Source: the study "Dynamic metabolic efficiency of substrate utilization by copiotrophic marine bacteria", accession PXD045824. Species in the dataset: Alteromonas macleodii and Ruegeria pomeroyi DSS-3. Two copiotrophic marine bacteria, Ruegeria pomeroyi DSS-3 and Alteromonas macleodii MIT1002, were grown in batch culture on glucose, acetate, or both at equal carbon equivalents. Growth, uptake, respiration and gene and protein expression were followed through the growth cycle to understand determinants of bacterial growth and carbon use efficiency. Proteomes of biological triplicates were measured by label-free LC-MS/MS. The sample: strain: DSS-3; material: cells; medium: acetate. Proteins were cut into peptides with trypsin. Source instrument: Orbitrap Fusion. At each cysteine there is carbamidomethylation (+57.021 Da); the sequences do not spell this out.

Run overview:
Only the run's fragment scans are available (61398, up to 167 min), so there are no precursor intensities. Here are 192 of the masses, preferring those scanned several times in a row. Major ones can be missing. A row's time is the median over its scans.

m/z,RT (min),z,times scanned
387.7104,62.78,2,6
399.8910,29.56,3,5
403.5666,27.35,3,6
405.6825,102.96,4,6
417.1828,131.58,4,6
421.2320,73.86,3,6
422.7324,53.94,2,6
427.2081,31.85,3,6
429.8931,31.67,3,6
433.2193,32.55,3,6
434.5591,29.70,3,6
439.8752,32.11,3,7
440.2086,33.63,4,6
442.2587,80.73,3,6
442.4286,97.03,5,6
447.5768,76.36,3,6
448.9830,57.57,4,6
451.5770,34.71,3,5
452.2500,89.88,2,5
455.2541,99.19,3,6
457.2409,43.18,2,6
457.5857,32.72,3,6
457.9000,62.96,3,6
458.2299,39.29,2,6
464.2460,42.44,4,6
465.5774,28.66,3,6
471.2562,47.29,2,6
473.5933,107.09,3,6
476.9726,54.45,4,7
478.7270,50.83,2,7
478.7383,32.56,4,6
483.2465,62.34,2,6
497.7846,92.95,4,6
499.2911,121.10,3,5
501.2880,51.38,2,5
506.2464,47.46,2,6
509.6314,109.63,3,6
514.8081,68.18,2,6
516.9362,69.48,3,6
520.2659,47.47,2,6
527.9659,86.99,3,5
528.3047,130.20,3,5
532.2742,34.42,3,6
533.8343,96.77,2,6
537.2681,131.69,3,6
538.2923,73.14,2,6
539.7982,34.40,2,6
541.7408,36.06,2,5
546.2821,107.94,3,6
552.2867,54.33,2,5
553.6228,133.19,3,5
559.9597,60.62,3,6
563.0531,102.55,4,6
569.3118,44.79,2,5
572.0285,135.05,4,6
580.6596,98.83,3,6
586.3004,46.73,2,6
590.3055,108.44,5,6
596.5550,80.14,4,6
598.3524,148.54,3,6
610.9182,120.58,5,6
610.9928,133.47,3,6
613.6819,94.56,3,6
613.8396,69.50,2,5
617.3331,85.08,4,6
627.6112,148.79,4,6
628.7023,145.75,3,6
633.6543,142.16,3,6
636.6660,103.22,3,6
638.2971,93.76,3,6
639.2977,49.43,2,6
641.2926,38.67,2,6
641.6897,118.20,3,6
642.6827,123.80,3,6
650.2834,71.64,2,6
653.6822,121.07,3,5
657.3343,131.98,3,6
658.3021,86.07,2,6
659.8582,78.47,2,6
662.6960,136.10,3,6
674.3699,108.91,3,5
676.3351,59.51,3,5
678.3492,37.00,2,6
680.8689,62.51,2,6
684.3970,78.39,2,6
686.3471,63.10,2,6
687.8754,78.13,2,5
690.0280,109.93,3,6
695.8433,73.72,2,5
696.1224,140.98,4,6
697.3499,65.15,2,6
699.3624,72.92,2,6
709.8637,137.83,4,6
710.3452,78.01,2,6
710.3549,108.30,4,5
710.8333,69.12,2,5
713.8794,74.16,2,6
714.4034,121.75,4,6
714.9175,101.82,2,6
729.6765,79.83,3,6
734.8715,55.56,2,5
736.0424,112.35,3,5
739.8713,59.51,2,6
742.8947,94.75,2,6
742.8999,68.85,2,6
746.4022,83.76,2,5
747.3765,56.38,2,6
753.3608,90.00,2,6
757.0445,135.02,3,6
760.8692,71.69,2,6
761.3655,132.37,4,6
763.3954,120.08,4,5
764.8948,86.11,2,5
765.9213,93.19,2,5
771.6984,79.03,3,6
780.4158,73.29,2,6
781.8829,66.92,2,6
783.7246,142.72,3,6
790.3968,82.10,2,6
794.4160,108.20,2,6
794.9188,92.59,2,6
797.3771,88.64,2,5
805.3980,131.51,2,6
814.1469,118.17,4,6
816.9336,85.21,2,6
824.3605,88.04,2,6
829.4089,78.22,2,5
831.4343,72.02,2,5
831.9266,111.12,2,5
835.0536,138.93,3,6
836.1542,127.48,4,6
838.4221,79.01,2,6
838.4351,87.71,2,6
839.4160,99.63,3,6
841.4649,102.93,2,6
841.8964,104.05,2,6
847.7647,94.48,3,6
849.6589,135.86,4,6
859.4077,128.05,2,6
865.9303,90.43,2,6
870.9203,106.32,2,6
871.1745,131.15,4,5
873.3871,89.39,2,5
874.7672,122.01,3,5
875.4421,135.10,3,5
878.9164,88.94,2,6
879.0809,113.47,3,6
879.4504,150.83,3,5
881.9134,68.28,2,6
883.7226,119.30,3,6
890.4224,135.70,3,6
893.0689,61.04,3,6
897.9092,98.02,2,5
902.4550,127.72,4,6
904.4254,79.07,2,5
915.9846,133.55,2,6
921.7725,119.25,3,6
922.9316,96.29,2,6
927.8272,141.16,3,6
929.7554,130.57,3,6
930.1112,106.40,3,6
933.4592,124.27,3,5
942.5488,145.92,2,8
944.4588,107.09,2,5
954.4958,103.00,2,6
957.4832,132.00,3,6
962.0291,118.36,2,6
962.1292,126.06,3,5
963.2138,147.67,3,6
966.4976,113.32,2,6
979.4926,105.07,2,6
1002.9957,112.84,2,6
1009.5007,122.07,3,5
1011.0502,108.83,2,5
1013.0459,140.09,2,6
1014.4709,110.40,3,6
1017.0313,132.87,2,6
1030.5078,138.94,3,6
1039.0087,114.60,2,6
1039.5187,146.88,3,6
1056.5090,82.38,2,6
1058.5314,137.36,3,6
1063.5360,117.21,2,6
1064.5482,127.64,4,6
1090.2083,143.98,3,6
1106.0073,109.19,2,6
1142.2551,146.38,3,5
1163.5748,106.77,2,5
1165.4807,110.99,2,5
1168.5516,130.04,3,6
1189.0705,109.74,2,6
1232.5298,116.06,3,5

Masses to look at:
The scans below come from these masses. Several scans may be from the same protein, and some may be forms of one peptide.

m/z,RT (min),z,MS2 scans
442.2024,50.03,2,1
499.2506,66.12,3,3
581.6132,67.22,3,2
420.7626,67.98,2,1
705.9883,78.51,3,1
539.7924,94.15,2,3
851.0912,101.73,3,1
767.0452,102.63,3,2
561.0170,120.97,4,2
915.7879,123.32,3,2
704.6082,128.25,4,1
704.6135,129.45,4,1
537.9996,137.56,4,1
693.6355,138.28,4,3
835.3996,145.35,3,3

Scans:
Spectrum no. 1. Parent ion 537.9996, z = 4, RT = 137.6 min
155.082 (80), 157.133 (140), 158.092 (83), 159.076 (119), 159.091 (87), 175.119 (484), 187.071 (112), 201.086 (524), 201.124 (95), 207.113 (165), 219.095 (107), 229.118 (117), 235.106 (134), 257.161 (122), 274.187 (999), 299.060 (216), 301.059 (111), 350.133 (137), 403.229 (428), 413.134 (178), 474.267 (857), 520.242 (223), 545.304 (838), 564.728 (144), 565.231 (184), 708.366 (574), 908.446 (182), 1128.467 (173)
Assigned peaks: nothing assigned
Candidate peptides: no reliable match

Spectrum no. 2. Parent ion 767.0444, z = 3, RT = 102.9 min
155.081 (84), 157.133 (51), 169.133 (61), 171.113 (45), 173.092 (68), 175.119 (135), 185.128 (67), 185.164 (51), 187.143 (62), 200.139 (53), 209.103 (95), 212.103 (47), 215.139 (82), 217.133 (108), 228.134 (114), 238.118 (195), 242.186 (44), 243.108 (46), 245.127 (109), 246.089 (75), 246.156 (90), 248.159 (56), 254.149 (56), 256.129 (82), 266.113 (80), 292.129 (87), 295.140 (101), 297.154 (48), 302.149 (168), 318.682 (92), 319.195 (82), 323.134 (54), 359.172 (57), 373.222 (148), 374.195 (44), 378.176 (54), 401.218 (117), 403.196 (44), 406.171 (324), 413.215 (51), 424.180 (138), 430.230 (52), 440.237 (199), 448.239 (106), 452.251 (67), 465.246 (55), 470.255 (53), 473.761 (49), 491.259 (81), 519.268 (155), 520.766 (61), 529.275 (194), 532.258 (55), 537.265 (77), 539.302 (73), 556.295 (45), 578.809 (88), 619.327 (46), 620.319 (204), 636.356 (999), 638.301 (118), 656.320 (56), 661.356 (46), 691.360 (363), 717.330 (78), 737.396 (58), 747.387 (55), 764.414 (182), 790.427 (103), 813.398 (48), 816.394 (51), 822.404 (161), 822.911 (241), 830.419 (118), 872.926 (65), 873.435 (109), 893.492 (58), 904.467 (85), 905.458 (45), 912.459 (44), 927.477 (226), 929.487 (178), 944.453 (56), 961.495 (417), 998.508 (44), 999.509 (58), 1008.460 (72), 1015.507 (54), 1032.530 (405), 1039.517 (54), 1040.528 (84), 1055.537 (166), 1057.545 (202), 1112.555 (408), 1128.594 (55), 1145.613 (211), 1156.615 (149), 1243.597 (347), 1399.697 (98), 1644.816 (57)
Assigned peaks:
175.12 → y1 +R
246.16 → y2 +A
440.24 → y4 +GH
539.30 → y5 +V
636.36 → y6 +P
318.68 → y6^2+
764.41 → y7 +Q
927.48 → y8 +Y
998.51 → y9 +A
1055.54 → y10 +G
1112.56 → y11 +G
1243.60 → y12 +M
1399.70 → y14 +GV
822.40 → y16^2+ +PF
872.93 → y17^2+ +T
656.32 → b7
619.33 → y6-17
747.39 → y7-17
374.20 → y7-17^2+
999.51 → y20-18^2+
266.11 → b3-18
323.13 → b4-18
424.18 → b5-18
537.27 → b6-18
256.13 → a3
212.10 → int(GPG)
246.09 → int(MGG)
254.15 → int(PVG)
292.13 → int(GAY)
302.15 → int(PFG)
401.22 → int(PFGV)
403.20 → int(TPFG)
532.26 → int(PFGVM)
822.91 → y16^2+ 13C
873.44 → y17^2+ 13C
Candidate peptides:
1. EGPGTLTPFGVMGGAYQPVGHAR (confidence 99%)
Likely also present: IKQQSNMVQVIAGNVATAEATK (3+, m/z 767.75): b2 242.19, y2 248.16, y3 319.20, y4 448.24, y6 620.32, y7 691.36, y8 790.43, b7 830.42, y9 904.47, b8 929.49, y10 961.50, y11 1032.53, b9 1057.55, y12 1145.61, b10 1156.62

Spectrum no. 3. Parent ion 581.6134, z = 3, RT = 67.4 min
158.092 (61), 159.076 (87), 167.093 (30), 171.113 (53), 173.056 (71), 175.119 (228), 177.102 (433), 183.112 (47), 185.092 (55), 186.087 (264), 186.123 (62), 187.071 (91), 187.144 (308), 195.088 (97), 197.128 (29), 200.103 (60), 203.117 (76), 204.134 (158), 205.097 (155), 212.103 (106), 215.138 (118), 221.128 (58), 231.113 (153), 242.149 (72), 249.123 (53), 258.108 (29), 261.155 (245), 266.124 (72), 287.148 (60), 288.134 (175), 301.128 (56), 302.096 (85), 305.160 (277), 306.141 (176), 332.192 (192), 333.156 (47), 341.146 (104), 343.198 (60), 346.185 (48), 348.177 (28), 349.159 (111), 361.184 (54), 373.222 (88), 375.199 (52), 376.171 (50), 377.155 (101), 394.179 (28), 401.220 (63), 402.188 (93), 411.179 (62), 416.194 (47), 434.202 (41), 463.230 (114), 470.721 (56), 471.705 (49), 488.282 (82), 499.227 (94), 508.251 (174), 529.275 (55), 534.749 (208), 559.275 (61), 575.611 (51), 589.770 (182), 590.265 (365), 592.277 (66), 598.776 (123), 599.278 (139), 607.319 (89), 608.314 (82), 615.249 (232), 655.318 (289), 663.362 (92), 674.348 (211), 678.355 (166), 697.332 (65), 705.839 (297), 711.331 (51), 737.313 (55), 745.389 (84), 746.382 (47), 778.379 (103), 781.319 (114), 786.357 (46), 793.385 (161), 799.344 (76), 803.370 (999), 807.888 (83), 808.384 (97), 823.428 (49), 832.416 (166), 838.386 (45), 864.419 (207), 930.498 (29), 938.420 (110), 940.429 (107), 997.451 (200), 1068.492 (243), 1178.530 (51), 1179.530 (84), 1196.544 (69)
Assigned peaks:
204.13 → y2 +GK
261.16 → y3 +G
332.19 → y4 +A
463.23 → y5 +M
592.28 → y6 +E
803.37 → y8 +PN
402.19 → y8^2+
940.43 → y9 +H
470.72 → y9^2+
997.45 → y10 +G
499.23 → y10^2+
1068.49 → y11 +A
534.75 → y11^2+
1196.54 → y12 +Q
598.78 → y12^2+
655.32 → y13^2+ +L
705.84 → y14^2+ +T
807.89 → y16^2+ +GF
186.09 → b3 +GAG
333.16 → b4 +F
434.20 → b5 +T
746.38 → b8 +LQA
186.12 → y2-18
1178.53 → y12-18
1179.53 → y12-17
589.77 → y12-18^2+
590.27 → y12-17^2+
416.19 → b5-18
529.28 → b6-18
158.09 → a3
305.16 → a4
575.61 → precursor-18^3+
167.09 → int(GH-28)
177.10 → int(GF-28)
187.14 → int(TL-28)
195.09 → int(GH)
197.13 → int(TL-18)
200.10 → int(QA)
205.10 → int(GF)
212.10 → int(PN)
215.14 → int(TL)
221.13 → int(FT-28)
231.11 → int(FT-18)
242.15 → int(LQ)
249.12 → int(FT)
266.12 → int(AGH)
341.15 → int(PNE)
343.20 → int(TLQ)
349.16 → int(HPN)
599.28 → y12^2+ 13C
808.38 → y16^2+ 13C
Candidate peptides:
1. GAGFTLQAGHPNEMAGGK (confidence 99%)

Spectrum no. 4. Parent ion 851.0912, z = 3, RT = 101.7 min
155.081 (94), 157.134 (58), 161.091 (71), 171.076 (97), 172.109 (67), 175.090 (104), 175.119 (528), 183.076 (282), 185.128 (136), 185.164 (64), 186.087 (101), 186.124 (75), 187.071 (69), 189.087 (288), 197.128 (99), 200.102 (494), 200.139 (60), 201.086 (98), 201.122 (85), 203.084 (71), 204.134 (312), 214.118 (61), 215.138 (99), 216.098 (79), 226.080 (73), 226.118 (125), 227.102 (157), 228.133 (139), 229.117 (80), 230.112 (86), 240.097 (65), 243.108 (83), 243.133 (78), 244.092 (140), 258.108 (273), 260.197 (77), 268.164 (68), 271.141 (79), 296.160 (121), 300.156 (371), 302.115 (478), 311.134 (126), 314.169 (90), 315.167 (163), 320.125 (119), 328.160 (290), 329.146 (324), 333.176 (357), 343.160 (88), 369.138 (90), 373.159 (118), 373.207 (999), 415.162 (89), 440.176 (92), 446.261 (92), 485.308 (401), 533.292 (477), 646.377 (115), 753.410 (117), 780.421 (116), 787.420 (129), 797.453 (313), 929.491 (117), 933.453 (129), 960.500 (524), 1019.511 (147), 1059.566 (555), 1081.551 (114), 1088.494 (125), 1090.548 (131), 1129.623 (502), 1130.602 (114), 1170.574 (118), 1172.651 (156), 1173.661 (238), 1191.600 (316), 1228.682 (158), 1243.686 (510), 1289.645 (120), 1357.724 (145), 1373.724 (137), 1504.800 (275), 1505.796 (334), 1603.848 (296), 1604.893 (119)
Assigned peaks:
260.20 → y2 +IK
485.31 → y4 +PQ
929.49 → y8
1129.62 → y10 +SI
1228.68 → y11 +V
1357.72 → y12 +E
1504.80 → y13 +F
1603.85 → y14 +V
189.09 → b2 +ST
320.13 → b3 +M
797.45 → y7-17
171.08 → b2-18
302.12 → b3-18
373.16 → b4-18
161.09 → a2
228.13 → int(GAV)
243.11 → int(NGA)
1505.80 → y13 13C
Candidate peptides:
1. STMASENGAVVFEVSIDSNKPQIK (confidence 90%)
Likely also present: AQQEALVNEALSIEGK (2+, m/z 850.45): b2 200.10, y2 204.13, b3 328.16, y3 333.18, y4 446.26, y5 533.29, y6 646.38, y9 960.50, y10 1059.57, y11 1172.65, y12 1243.69

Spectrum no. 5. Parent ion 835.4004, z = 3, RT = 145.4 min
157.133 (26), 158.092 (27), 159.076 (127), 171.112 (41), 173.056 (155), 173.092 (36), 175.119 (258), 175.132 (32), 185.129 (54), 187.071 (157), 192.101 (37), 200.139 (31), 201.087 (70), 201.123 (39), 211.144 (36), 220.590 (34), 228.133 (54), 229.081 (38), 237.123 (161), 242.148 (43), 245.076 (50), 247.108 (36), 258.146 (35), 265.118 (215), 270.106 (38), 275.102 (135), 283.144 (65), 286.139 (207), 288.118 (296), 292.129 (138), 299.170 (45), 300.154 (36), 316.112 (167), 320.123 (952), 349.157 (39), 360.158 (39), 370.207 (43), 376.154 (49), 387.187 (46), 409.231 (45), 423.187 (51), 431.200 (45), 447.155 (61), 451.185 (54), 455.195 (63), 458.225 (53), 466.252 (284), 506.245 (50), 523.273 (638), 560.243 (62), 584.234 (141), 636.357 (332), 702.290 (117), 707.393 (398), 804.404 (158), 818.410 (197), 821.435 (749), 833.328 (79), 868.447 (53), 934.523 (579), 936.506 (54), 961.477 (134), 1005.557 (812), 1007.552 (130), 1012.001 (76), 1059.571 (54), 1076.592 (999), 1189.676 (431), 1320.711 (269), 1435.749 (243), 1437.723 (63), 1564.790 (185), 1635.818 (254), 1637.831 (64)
Assigned peaks:
175.12 → y1 +R
409.23 → y3 +PH
466.25 → y4 +G
523.27 → y5 +G
636.36 → y6 +L
707.39 → y7 +A
821.44 → y8 +N
934.52 → y9 +L
1005.56 → y10 +A
1076.59 → y11 +A
1189.68 → y12 +L
1320.71 → y13 +M
1435.75 → y14 +D
1564.79 → y15 +E
1635.82 → y16 +A
818.41 → y16^2+
173.06 → b2 +DG
320.12 → b3 +F
584.23 → b5 +YT
158.09 → y1-17
506.25 → y5-17
804.40 → y8-17
1059.57 → y11-17
292.13 → a3
157.13 → int(LA-28)
159.08 → int(TG)
171.11 → int(VA)
173.09 → int(AE-28)
185.13 → int(LA)
187.07 → int(GE)
200.14 → int(LN-28)
201.09 → int(AE)
228.13 → int(LN)
237.12 → int(YT-28)
242.15 → int(ALG)
245.08 → int(ED)
247.11 → int(YT-18)
265.12 → int(YT)
270.11 → int(TGE-18)
286.14 → int(GEV)
288.12 → int(TGE)
299.17 → int(ALN)
300.15 → int(EVA)
316.11 → int(AED)
360.16 → int(DML)
370.21 → int(AALN)
387.19 → int(TGEV)
447.16 → int(AEDM)
Candidate peptides:
1. DGFYTGEVAEDMLAALNALGGPHR (confidence 99%)

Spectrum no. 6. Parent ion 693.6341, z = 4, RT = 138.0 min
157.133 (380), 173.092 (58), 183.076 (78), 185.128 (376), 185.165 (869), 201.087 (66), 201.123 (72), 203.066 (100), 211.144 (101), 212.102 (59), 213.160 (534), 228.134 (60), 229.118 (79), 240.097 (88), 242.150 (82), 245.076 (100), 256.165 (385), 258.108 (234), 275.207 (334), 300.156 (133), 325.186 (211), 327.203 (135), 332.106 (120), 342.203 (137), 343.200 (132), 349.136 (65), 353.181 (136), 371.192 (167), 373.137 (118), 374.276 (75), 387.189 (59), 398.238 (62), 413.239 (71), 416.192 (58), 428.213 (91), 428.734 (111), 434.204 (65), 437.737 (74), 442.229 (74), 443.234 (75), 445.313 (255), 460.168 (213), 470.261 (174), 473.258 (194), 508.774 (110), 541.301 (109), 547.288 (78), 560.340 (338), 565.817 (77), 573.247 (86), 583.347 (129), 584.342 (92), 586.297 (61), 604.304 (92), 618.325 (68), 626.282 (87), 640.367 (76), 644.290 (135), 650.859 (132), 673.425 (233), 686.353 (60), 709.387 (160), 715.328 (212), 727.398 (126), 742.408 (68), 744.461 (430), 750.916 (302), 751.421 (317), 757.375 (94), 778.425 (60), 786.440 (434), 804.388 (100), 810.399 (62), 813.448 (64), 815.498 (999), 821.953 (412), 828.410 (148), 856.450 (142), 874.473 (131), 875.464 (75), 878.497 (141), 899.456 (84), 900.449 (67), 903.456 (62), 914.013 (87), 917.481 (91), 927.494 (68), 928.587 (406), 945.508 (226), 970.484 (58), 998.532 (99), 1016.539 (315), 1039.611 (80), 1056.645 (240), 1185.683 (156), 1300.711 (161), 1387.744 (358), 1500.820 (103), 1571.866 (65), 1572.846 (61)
Assigned peaks: nothing assigned
Candidate peptides: no confident match

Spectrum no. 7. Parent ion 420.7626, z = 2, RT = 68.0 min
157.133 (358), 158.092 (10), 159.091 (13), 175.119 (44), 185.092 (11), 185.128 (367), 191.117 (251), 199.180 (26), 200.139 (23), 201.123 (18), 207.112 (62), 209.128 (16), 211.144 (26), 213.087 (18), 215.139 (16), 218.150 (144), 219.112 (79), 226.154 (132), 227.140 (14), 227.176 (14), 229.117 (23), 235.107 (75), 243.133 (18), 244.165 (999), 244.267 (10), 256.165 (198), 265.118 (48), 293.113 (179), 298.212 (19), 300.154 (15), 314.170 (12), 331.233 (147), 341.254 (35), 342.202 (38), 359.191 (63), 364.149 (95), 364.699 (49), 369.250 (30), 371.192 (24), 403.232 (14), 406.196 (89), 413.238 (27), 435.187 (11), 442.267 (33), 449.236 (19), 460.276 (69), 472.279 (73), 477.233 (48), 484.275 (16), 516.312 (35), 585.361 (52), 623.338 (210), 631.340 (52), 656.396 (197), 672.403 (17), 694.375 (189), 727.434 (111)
Assigned peaks:
244.17 → y2 +PK
359.19 → y3 +D
472.28 → y4 +I
585.36 → y5 +L
656.40 → y6 +A
727.43 → y7 +A
185.13 → b2 +LA
256.17 → b3 +A
369.25 → b4 +L
226.15 → y2-18
227.14 → y2-17
157.13 → a2
341.25 → a4
185.09 → int(DP-28)
199.18 → int(LI-28)
201.12 → int(ID-28)
213.09 → int(DP)
227.18 → int(LI)
229.12 → int(ID)
298.21 → int(ALI)
342.20 → int(LID)
413.24 → int(ALID)
Candidate peptides:
1. LAALIDPK (confidence 99%)
Likely also present: FAYELAK (2+, m/z 421.23): y2 218.15, b2 219.11, y3 331.23, y4 460.28, y5 623.34, y6 694.38

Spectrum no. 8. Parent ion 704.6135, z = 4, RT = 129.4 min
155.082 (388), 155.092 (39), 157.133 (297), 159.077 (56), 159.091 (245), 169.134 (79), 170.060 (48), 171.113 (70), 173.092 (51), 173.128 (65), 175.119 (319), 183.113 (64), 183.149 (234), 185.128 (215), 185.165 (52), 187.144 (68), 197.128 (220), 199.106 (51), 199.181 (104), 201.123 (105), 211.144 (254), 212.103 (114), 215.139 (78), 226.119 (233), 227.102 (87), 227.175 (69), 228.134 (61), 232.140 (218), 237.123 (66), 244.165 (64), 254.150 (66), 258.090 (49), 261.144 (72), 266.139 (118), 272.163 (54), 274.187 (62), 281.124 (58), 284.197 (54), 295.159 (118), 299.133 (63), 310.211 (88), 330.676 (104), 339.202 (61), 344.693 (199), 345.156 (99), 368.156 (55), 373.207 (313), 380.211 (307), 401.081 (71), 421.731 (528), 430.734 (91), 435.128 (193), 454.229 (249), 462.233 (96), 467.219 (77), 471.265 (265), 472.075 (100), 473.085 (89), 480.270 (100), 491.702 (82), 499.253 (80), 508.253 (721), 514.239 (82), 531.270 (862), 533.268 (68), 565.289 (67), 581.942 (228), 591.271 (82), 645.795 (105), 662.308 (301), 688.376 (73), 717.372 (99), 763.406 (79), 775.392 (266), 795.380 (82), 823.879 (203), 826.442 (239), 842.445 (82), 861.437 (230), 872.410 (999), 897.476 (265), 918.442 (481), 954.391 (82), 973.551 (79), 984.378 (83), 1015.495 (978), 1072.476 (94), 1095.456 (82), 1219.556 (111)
Assigned peaks:
175.12 → y1 +R
232.14 → y2 +G
462.23 → y4 +TE
591.27 → y5 +E
662.31 → y6 +A
775.39 → y7 +L
1072.48 → y9 +CH
1219.56 → y10 +F
645.80 → y11^2+ +A
795.38 → y14^2+ +AID
823.88 → y15^2+ +G
872.41 → y16^2+ +P
581.94 → y16^3+
197.13 → b2 +VP
310.21 → b3 +L
688.38 → b7
344.69 → b7^2+
380.21 → b8^2+ +A
480.27 → b10^2+ +VT
471.27 → b10-18^2+
169.13 → a2
226.12 → int(PGA)
339.20 → int(IPGA)
454.23 → int(PGAID)
Candidate peptides:
1. VPLGSPHAVTIPGAIDAFCHLAETEGR (confidence 90%)

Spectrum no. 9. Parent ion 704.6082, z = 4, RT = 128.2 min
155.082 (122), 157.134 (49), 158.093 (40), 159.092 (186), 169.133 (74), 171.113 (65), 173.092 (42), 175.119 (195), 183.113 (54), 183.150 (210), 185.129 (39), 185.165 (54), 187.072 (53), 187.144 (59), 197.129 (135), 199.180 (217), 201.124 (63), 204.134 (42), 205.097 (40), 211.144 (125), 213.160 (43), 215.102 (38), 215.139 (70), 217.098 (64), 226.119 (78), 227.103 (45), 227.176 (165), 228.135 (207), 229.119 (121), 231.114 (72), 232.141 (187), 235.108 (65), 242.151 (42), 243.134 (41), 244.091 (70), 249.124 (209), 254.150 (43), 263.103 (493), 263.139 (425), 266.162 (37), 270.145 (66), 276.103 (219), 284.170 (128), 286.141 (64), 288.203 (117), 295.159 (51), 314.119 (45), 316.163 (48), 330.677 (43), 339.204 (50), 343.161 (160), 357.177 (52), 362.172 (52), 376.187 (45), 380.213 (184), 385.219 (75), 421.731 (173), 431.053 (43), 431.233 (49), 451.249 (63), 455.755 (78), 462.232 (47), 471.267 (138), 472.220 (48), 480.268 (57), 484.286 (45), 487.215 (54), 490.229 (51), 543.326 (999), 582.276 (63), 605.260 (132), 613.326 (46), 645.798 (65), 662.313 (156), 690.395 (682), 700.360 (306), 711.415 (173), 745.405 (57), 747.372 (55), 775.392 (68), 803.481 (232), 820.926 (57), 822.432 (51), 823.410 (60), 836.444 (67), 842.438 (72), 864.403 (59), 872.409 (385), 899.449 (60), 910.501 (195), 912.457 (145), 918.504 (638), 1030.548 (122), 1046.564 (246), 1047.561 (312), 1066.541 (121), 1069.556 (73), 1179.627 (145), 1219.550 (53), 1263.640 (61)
Same precursor as scan 8. Shared peaks include that scan's y1, y2, y4, y6, y7, y10, y11^2+ and y16^2+.
Assigned peaks:
175.12 → y1 +R
232.14 → y2 +G
462.23 → y4 +TE
662.31 → y6 +AE
775.39 → y7 +L
912.46 → y8 +H
1219.55 → y10 +FC
645.80 → y11^2+ +A
872.41 → y16^2+
197.13 → b2 +VP
380.21 → b8^2+
480.27 → b10^2+ +VT
158.09 → y1-17
471.27 → b10-18^2+
169.13 → a2
700.36 → precursor-17^4+
Candidate peptides:
1. VPLGSPHAVTIPGAIDAFCHLAETEGR (confidence 90%)

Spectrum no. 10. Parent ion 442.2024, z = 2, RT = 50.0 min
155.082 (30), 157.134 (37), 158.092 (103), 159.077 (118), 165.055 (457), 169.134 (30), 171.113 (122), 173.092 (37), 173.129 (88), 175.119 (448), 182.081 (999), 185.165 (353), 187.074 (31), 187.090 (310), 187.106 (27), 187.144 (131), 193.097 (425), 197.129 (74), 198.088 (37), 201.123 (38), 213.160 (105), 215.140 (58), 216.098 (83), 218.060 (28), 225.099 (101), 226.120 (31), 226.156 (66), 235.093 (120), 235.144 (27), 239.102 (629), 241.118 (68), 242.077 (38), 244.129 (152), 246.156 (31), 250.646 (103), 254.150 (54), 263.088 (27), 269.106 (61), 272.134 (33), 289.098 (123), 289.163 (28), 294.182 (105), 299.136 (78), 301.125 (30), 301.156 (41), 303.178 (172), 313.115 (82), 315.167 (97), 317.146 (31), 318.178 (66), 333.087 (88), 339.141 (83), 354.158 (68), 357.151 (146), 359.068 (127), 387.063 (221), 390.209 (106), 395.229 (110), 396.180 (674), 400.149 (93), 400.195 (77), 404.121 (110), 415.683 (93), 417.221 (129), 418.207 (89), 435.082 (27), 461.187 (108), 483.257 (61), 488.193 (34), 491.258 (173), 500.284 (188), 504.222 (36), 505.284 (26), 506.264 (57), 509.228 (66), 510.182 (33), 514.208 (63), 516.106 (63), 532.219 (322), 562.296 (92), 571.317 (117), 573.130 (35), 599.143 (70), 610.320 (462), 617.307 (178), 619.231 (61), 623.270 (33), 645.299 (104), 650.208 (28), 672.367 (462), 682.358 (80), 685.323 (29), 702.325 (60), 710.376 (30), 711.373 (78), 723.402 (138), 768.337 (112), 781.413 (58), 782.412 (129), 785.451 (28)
Assigned peaks:
182.08 → y1 +Y
239.10 → y2 +G
244.13 → b2 +KD
461.19 → b4 +GC
532.22 → b5 +A
645.30 → b6 +L
702.33 → b7 +G
226.12 → b2-18
514.21 → b5-18
504.22 → a5
617.31 → a6
289.10 → int(GCA)
333.09 → int(DGC)
404.12 → int(DGCA)
Candidate peptides:
1. KDGCALGY (confidence 99%)
Likely also present: VLTAPVER (2+, m/z 442.76): y1 175.12, b2 213.16, y4 500.28, y5 571.32, y6 672.37, y7 785.45

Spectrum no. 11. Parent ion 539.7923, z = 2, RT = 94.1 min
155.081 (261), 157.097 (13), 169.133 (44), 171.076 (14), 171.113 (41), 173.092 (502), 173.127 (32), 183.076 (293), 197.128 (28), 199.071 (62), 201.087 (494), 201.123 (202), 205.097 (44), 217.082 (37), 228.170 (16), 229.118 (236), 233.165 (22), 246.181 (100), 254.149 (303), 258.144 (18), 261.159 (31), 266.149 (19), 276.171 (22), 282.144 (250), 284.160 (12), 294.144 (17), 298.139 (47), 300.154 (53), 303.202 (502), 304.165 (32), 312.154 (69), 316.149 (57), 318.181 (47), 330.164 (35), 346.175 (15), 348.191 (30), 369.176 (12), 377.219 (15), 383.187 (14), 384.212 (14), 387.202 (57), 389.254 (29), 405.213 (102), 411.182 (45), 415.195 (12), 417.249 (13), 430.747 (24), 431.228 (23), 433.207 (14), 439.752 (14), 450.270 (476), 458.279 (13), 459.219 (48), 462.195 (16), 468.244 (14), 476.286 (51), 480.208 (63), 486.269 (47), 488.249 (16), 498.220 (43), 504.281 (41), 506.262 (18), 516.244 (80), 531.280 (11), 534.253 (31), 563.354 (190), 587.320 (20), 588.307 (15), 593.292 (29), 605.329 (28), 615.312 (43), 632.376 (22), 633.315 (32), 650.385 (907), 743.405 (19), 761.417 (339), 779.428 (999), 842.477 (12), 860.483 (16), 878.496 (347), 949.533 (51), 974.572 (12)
Assigned peaks:
246.18 → y2 +VK
303.20 → y3 +G
450.27 → y4 +F
563.35 → y5 +L
650.39 → y6 +S
779.43 → y7 +E
878.50 → y8 +V
439.75 → y8^2+
949.53 → y9 +A
201.09 → b2 +EA
300.15 → b3 +V
228.17 → y2-18
632.38 → y6-18
761.42 → y7-18
860.48 → y8-18
430.75 → y8-18^2+
183.08 → b2-18
282.14 → b3-18
498.22 → b5-18
173.09 → a2
531.28 → precursor-17^2+
157.10 → int(GV)
171.11 → int(AV)
173.13 → int(SL-28)
199.07 → int(ES-18)
201.12 → int(SL)
205.10 → int(FG)
217.08 → int(ES)
229.12 → int(VE)
233.17 → int(LF-28)
261.16 → int(LF)
298.14 → int(VES-18)
304.17 → int(FGV)
312.15 → int(ESL-18)
316.15 → int(VES)
318.18 → int(LFG)
330.16 → int(ESL)
348.19 → int(SLF)
405.21 → int(SLFG)
417.25 → int(LFGV)
Candidate peptides:
1. EAVESLFGVK (confidence 99%)

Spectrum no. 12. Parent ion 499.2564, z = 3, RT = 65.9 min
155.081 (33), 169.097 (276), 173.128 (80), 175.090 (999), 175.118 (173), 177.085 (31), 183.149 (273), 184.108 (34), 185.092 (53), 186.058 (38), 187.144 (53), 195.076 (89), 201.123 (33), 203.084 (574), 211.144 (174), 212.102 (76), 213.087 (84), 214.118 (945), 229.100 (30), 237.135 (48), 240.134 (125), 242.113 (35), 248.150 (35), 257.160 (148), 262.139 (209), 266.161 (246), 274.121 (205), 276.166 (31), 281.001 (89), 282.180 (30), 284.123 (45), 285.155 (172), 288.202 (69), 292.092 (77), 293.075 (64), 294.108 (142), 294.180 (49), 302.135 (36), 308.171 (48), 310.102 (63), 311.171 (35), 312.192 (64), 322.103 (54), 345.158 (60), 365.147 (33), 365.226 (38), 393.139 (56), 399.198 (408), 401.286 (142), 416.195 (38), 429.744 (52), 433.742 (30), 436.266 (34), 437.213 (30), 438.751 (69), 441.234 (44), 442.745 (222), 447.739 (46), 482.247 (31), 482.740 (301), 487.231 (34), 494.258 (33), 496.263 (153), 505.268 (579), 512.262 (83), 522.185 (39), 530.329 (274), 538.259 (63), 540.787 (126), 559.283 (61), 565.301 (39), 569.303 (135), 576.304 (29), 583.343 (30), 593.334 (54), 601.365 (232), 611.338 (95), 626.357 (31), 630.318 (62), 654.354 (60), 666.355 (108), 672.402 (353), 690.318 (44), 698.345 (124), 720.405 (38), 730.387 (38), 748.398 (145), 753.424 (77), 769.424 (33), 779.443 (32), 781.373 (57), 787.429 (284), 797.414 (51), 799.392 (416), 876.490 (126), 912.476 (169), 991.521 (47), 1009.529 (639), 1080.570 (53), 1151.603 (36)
Assigned peaks:
262.14 → y2 +KD
399.20 → y3 +H
569.30 → y5 +AV
285.16 → y5^2+
698.35 → y6 +E
799.39 → y7 +T
912.48 → y8 +L
1009.53 → y9 +P
505.27 → y9^2+
1080.57 → y10 +A
540.79 → y10^2+
1151.60 → y11 +A
576.30 → y11^2+
203.08 → b2 +AM
274.12 → b3 +A
345.16 → b4 +A
416.20 → b5 +A
487.23 → b6 +A
447.74 → y8-18^2+
991.52 → y9-18
496.26 → y9-18^2+
175.09 → a2
169.10 → int(AP)
183.15 → int(PL-28)
211.14 → int(PL)
214.12 → int(AAA)
237.14 → int(VH)
240.13 → int(AAP)
266.16 → int(HK)
282.18 → int(APL)
284.12 → int(TEA-18)
294.18 → int(PLT-18)
302.14 → int(TEA)
308.17 → int(AVH)
311.17 → int(AAAP)
312.19 → int(PLT)
365.23 → int(VHK)
436.27 → int(AVHK)
437.21 → int(EAVH)
441.23 → int(PLTE)
611.34 → int(PLTEAV)
Candidate peptides:
1. AMAAAAPLTEAVHKD (confidence 99%)

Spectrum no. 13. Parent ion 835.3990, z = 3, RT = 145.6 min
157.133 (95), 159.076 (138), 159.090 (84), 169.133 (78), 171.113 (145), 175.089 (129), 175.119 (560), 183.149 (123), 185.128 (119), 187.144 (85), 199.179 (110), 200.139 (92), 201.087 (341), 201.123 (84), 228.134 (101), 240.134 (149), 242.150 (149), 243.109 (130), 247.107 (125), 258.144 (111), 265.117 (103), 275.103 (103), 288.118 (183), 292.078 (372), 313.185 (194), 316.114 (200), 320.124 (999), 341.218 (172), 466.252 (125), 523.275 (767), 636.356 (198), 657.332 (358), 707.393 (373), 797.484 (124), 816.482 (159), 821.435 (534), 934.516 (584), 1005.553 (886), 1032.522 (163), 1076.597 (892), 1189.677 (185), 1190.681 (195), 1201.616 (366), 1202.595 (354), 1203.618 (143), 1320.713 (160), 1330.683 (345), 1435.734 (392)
The same precursor as scan 5 and at about the same time. The peaks in common include scan 5's y7, y8, y9, y10, y11, y12, y13 and y14.
Assigned peaks:
175.12 → y1 +R
466.25 → y4 +GPH
523.28 → y5 +G
636.36 → y6 +L
707.39 → y7 +A
821.44 → y8 +N
934.52 → y9 +L
1005.55 → y10 +A
1076.60 → y11 +A
1189.68 → y12 +L
1320.71 → y13 +M
1435.73 → y14 +D
320.12 → b3 +DGF
157.13 → int(LA-28)
159.08 → int(TG)
171.11 → int(VA)
185.13 → int(LA)
200.14 → int(LN-28)
201.09 → int(AE)
228.13 → int(LN)
242.15 → int(ALG)
247.11 → int(YT-18)
265.12 → int(YT)
288.12 → int(TGE)
316.11 → int(AED)
1190.68 → y12 13C
Candidate peptides:
1. DGFYTGEVAEDMLAALNALGGPHR (confidence 99%)

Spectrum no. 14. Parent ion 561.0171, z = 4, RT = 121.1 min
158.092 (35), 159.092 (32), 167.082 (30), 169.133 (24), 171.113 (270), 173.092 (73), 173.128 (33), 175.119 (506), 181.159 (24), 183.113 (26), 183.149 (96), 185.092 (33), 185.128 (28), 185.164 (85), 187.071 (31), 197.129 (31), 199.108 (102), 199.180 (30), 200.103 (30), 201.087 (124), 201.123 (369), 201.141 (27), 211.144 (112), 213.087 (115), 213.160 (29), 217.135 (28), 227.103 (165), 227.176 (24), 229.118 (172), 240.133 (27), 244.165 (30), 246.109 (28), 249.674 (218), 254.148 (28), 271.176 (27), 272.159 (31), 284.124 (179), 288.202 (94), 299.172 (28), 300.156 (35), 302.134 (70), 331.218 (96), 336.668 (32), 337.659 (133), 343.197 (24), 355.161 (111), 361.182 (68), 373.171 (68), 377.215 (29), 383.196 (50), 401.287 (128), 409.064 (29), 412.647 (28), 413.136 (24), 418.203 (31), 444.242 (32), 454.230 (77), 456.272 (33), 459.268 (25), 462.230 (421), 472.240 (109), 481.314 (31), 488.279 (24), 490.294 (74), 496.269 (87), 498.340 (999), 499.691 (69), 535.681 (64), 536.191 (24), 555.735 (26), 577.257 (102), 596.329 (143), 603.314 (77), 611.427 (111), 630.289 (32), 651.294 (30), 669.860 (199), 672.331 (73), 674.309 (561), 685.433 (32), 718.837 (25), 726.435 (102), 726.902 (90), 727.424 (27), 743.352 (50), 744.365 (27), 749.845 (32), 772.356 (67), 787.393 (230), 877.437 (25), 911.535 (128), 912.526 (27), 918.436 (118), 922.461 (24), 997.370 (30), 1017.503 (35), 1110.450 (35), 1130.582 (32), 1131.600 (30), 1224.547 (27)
Assigned peaks: nothing assigned
Candidate peptides: no peptide assigned

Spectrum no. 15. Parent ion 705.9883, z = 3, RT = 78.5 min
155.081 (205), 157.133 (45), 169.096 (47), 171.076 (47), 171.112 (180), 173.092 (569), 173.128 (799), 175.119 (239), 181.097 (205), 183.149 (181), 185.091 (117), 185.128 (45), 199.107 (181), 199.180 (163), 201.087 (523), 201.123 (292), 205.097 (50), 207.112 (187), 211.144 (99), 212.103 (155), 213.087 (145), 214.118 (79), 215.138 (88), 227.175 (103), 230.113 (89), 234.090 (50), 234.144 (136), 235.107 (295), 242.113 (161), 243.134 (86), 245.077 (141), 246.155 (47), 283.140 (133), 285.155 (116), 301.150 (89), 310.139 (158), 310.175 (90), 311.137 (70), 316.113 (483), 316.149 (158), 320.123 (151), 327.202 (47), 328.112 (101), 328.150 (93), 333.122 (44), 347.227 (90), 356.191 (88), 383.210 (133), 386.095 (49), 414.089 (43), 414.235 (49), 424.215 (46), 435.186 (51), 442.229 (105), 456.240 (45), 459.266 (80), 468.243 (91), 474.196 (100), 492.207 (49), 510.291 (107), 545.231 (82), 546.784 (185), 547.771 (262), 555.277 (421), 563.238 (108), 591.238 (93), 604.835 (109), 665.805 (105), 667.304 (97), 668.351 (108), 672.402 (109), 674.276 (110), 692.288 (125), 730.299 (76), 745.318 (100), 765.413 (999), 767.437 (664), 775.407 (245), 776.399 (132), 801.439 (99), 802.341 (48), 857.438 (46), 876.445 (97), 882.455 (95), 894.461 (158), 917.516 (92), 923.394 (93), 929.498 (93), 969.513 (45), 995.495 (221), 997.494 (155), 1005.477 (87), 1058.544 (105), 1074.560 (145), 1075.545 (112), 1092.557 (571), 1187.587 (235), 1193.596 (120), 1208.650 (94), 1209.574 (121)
Assigned peaks:
310.18 → y2 +YK
468.24 → y4 +GT
555.28 → y5 +S
668.35 → y6 +I
765.41 → y7 +P
383.21 → y7^2+
894.46 → y8 +E
995.50 → y9 +T
1092.56 → y10 +P
546.78 → y10^2+
1193.60 → y11 +T
201.09 → b2 +AE
316.11 → b3 +D
591.24 → b6 +FGA
692.29 → b7 +T
876.45 → y8-18
674.28 → b7-18
745.32 → b8-18
173.09 → a2
212.10 → int(GAT-18)
230.11 → int(GAT)
301.15 → int(GATA)
310.14 → int(PTE-18)
320.12 → int(DFG)
328.15 → int(PTE)
333.12 → int(TAC)
Candidate peptides:
1. AEDFGATACTPTEPISGTYK (confidence 99%)

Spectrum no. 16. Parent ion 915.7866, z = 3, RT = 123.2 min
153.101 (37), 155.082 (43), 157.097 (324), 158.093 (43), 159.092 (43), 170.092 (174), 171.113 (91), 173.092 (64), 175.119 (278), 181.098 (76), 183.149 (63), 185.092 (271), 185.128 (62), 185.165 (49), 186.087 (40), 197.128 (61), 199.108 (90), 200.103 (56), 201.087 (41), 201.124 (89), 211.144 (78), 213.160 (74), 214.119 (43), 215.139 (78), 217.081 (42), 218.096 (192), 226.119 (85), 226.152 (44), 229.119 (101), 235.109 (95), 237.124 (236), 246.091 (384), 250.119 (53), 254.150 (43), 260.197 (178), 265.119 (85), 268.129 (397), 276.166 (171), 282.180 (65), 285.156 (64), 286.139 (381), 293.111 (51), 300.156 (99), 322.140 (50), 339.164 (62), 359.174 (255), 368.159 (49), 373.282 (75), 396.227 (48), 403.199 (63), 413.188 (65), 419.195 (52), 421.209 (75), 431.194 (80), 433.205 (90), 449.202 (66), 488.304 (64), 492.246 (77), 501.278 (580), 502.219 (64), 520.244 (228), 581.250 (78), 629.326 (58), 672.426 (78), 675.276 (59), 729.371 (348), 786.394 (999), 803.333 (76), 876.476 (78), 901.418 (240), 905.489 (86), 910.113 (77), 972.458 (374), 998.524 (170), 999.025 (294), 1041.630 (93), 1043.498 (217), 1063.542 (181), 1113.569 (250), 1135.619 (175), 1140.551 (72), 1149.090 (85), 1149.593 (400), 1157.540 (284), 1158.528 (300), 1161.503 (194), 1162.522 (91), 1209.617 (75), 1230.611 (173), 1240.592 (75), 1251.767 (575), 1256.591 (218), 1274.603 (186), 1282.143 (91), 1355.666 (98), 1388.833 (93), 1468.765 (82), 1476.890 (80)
Assigned peaks:
260.20 → y2 +LK
373.28 → y3 +L
488.30 → y4 +D
672.43 → y6 +AL
1041.63 → y10
1251.77 → y12 +PL
1388.83 → y13 +H
998.52 → y19^2+
1113.57 → y21^2+ +TE
1149.09 → y22^2+ +A
1230.61 → y23^2+ +Y
185.09 → b2 +SP
286.14 → b3 +T
449.20 → b4 +Y
520.24 → b5 +A
268.13 → b3-18
431.19 → b4-18
157.10 → a2
421.21 → a4
492.25 → a5
910.11 → precursor-17^3+
282.18 → int(PLA)
300.16 → int(ALD)
999.03 → y19^2+ 13C
Candidate peptides:
1. SPTYATEGMCATSHPLAAQVALDLLK (confidence 90%)

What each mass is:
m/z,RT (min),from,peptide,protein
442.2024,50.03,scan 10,KDGCALGY,"Gamma-glutamyltranspeptidase, putative (Q5LN01)"
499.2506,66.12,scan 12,AMAAAAPLTEAVHKD,"Gamma-glutamyltranspeptidase, putative (Q5LN01)"
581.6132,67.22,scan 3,GAGFTLQAGHPNEMAGGK,"Gamma-glutamyltranspeptidase, putative (Q5LN01)"
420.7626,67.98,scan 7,LAALIDPK,"Gamma-glutamyltranspeptidase, putative (Q5LN01)"
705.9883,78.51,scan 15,AEDFGATACTPTEPISGTYK,"Gamma-glutamyltranspeptidase, putative (Q5LN01)"
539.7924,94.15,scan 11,EAVESLFGVK,rplW
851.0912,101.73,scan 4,STMASENGAVVFEVSIDSNKPQIK,rplW
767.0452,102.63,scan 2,EGPGTLTPFGVMGGAYQPVGHAR,"Gamma-glutamyltranspeptidase, putative (Q5LN01)"
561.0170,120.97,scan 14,not assigned,-
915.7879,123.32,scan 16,SPTYATEGMCATSHPLAAQVALDLLK,"Gamma-glutamyltranspeptidase, putative (Q5LN01)"
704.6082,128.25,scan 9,VPLGSPHAVTIPGAIDAFCHLAETEGR,"Gamma-glutamyltranspeptidase, putative (Q5LN01)"
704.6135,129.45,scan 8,VPLGSPHAVTIPGAIDAFCHLAETEGR,"Gamma-glutamyltranspeptidase, putative (Q5LN01)"
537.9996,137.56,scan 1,not assigned,-
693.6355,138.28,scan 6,not assigned,-
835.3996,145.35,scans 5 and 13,DGFYTGEVAEDMLAALNALGGPHR,"Gamma-glutamyltranspeptidase, putative (Q5LN01)"

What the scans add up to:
- Scans 2, 3, 5, 7, 8, 9, 10, 12, 13, 15 and 16: 9 peptides of Gamma-glutamyltranspeptidase, putative (SPO3411, Q5LN01). These scans cover residues 10-35, 103-129, 203-246, 324-331, 333-347, 388-405, 418-440 and 518-525 of its 525 residues.
- Scans 4 and 11: 2 peptides of Large ribosomal subunit protein uL23 (rplW, Q5LLU8). These scans cover residues 20-53 of its 98 residues.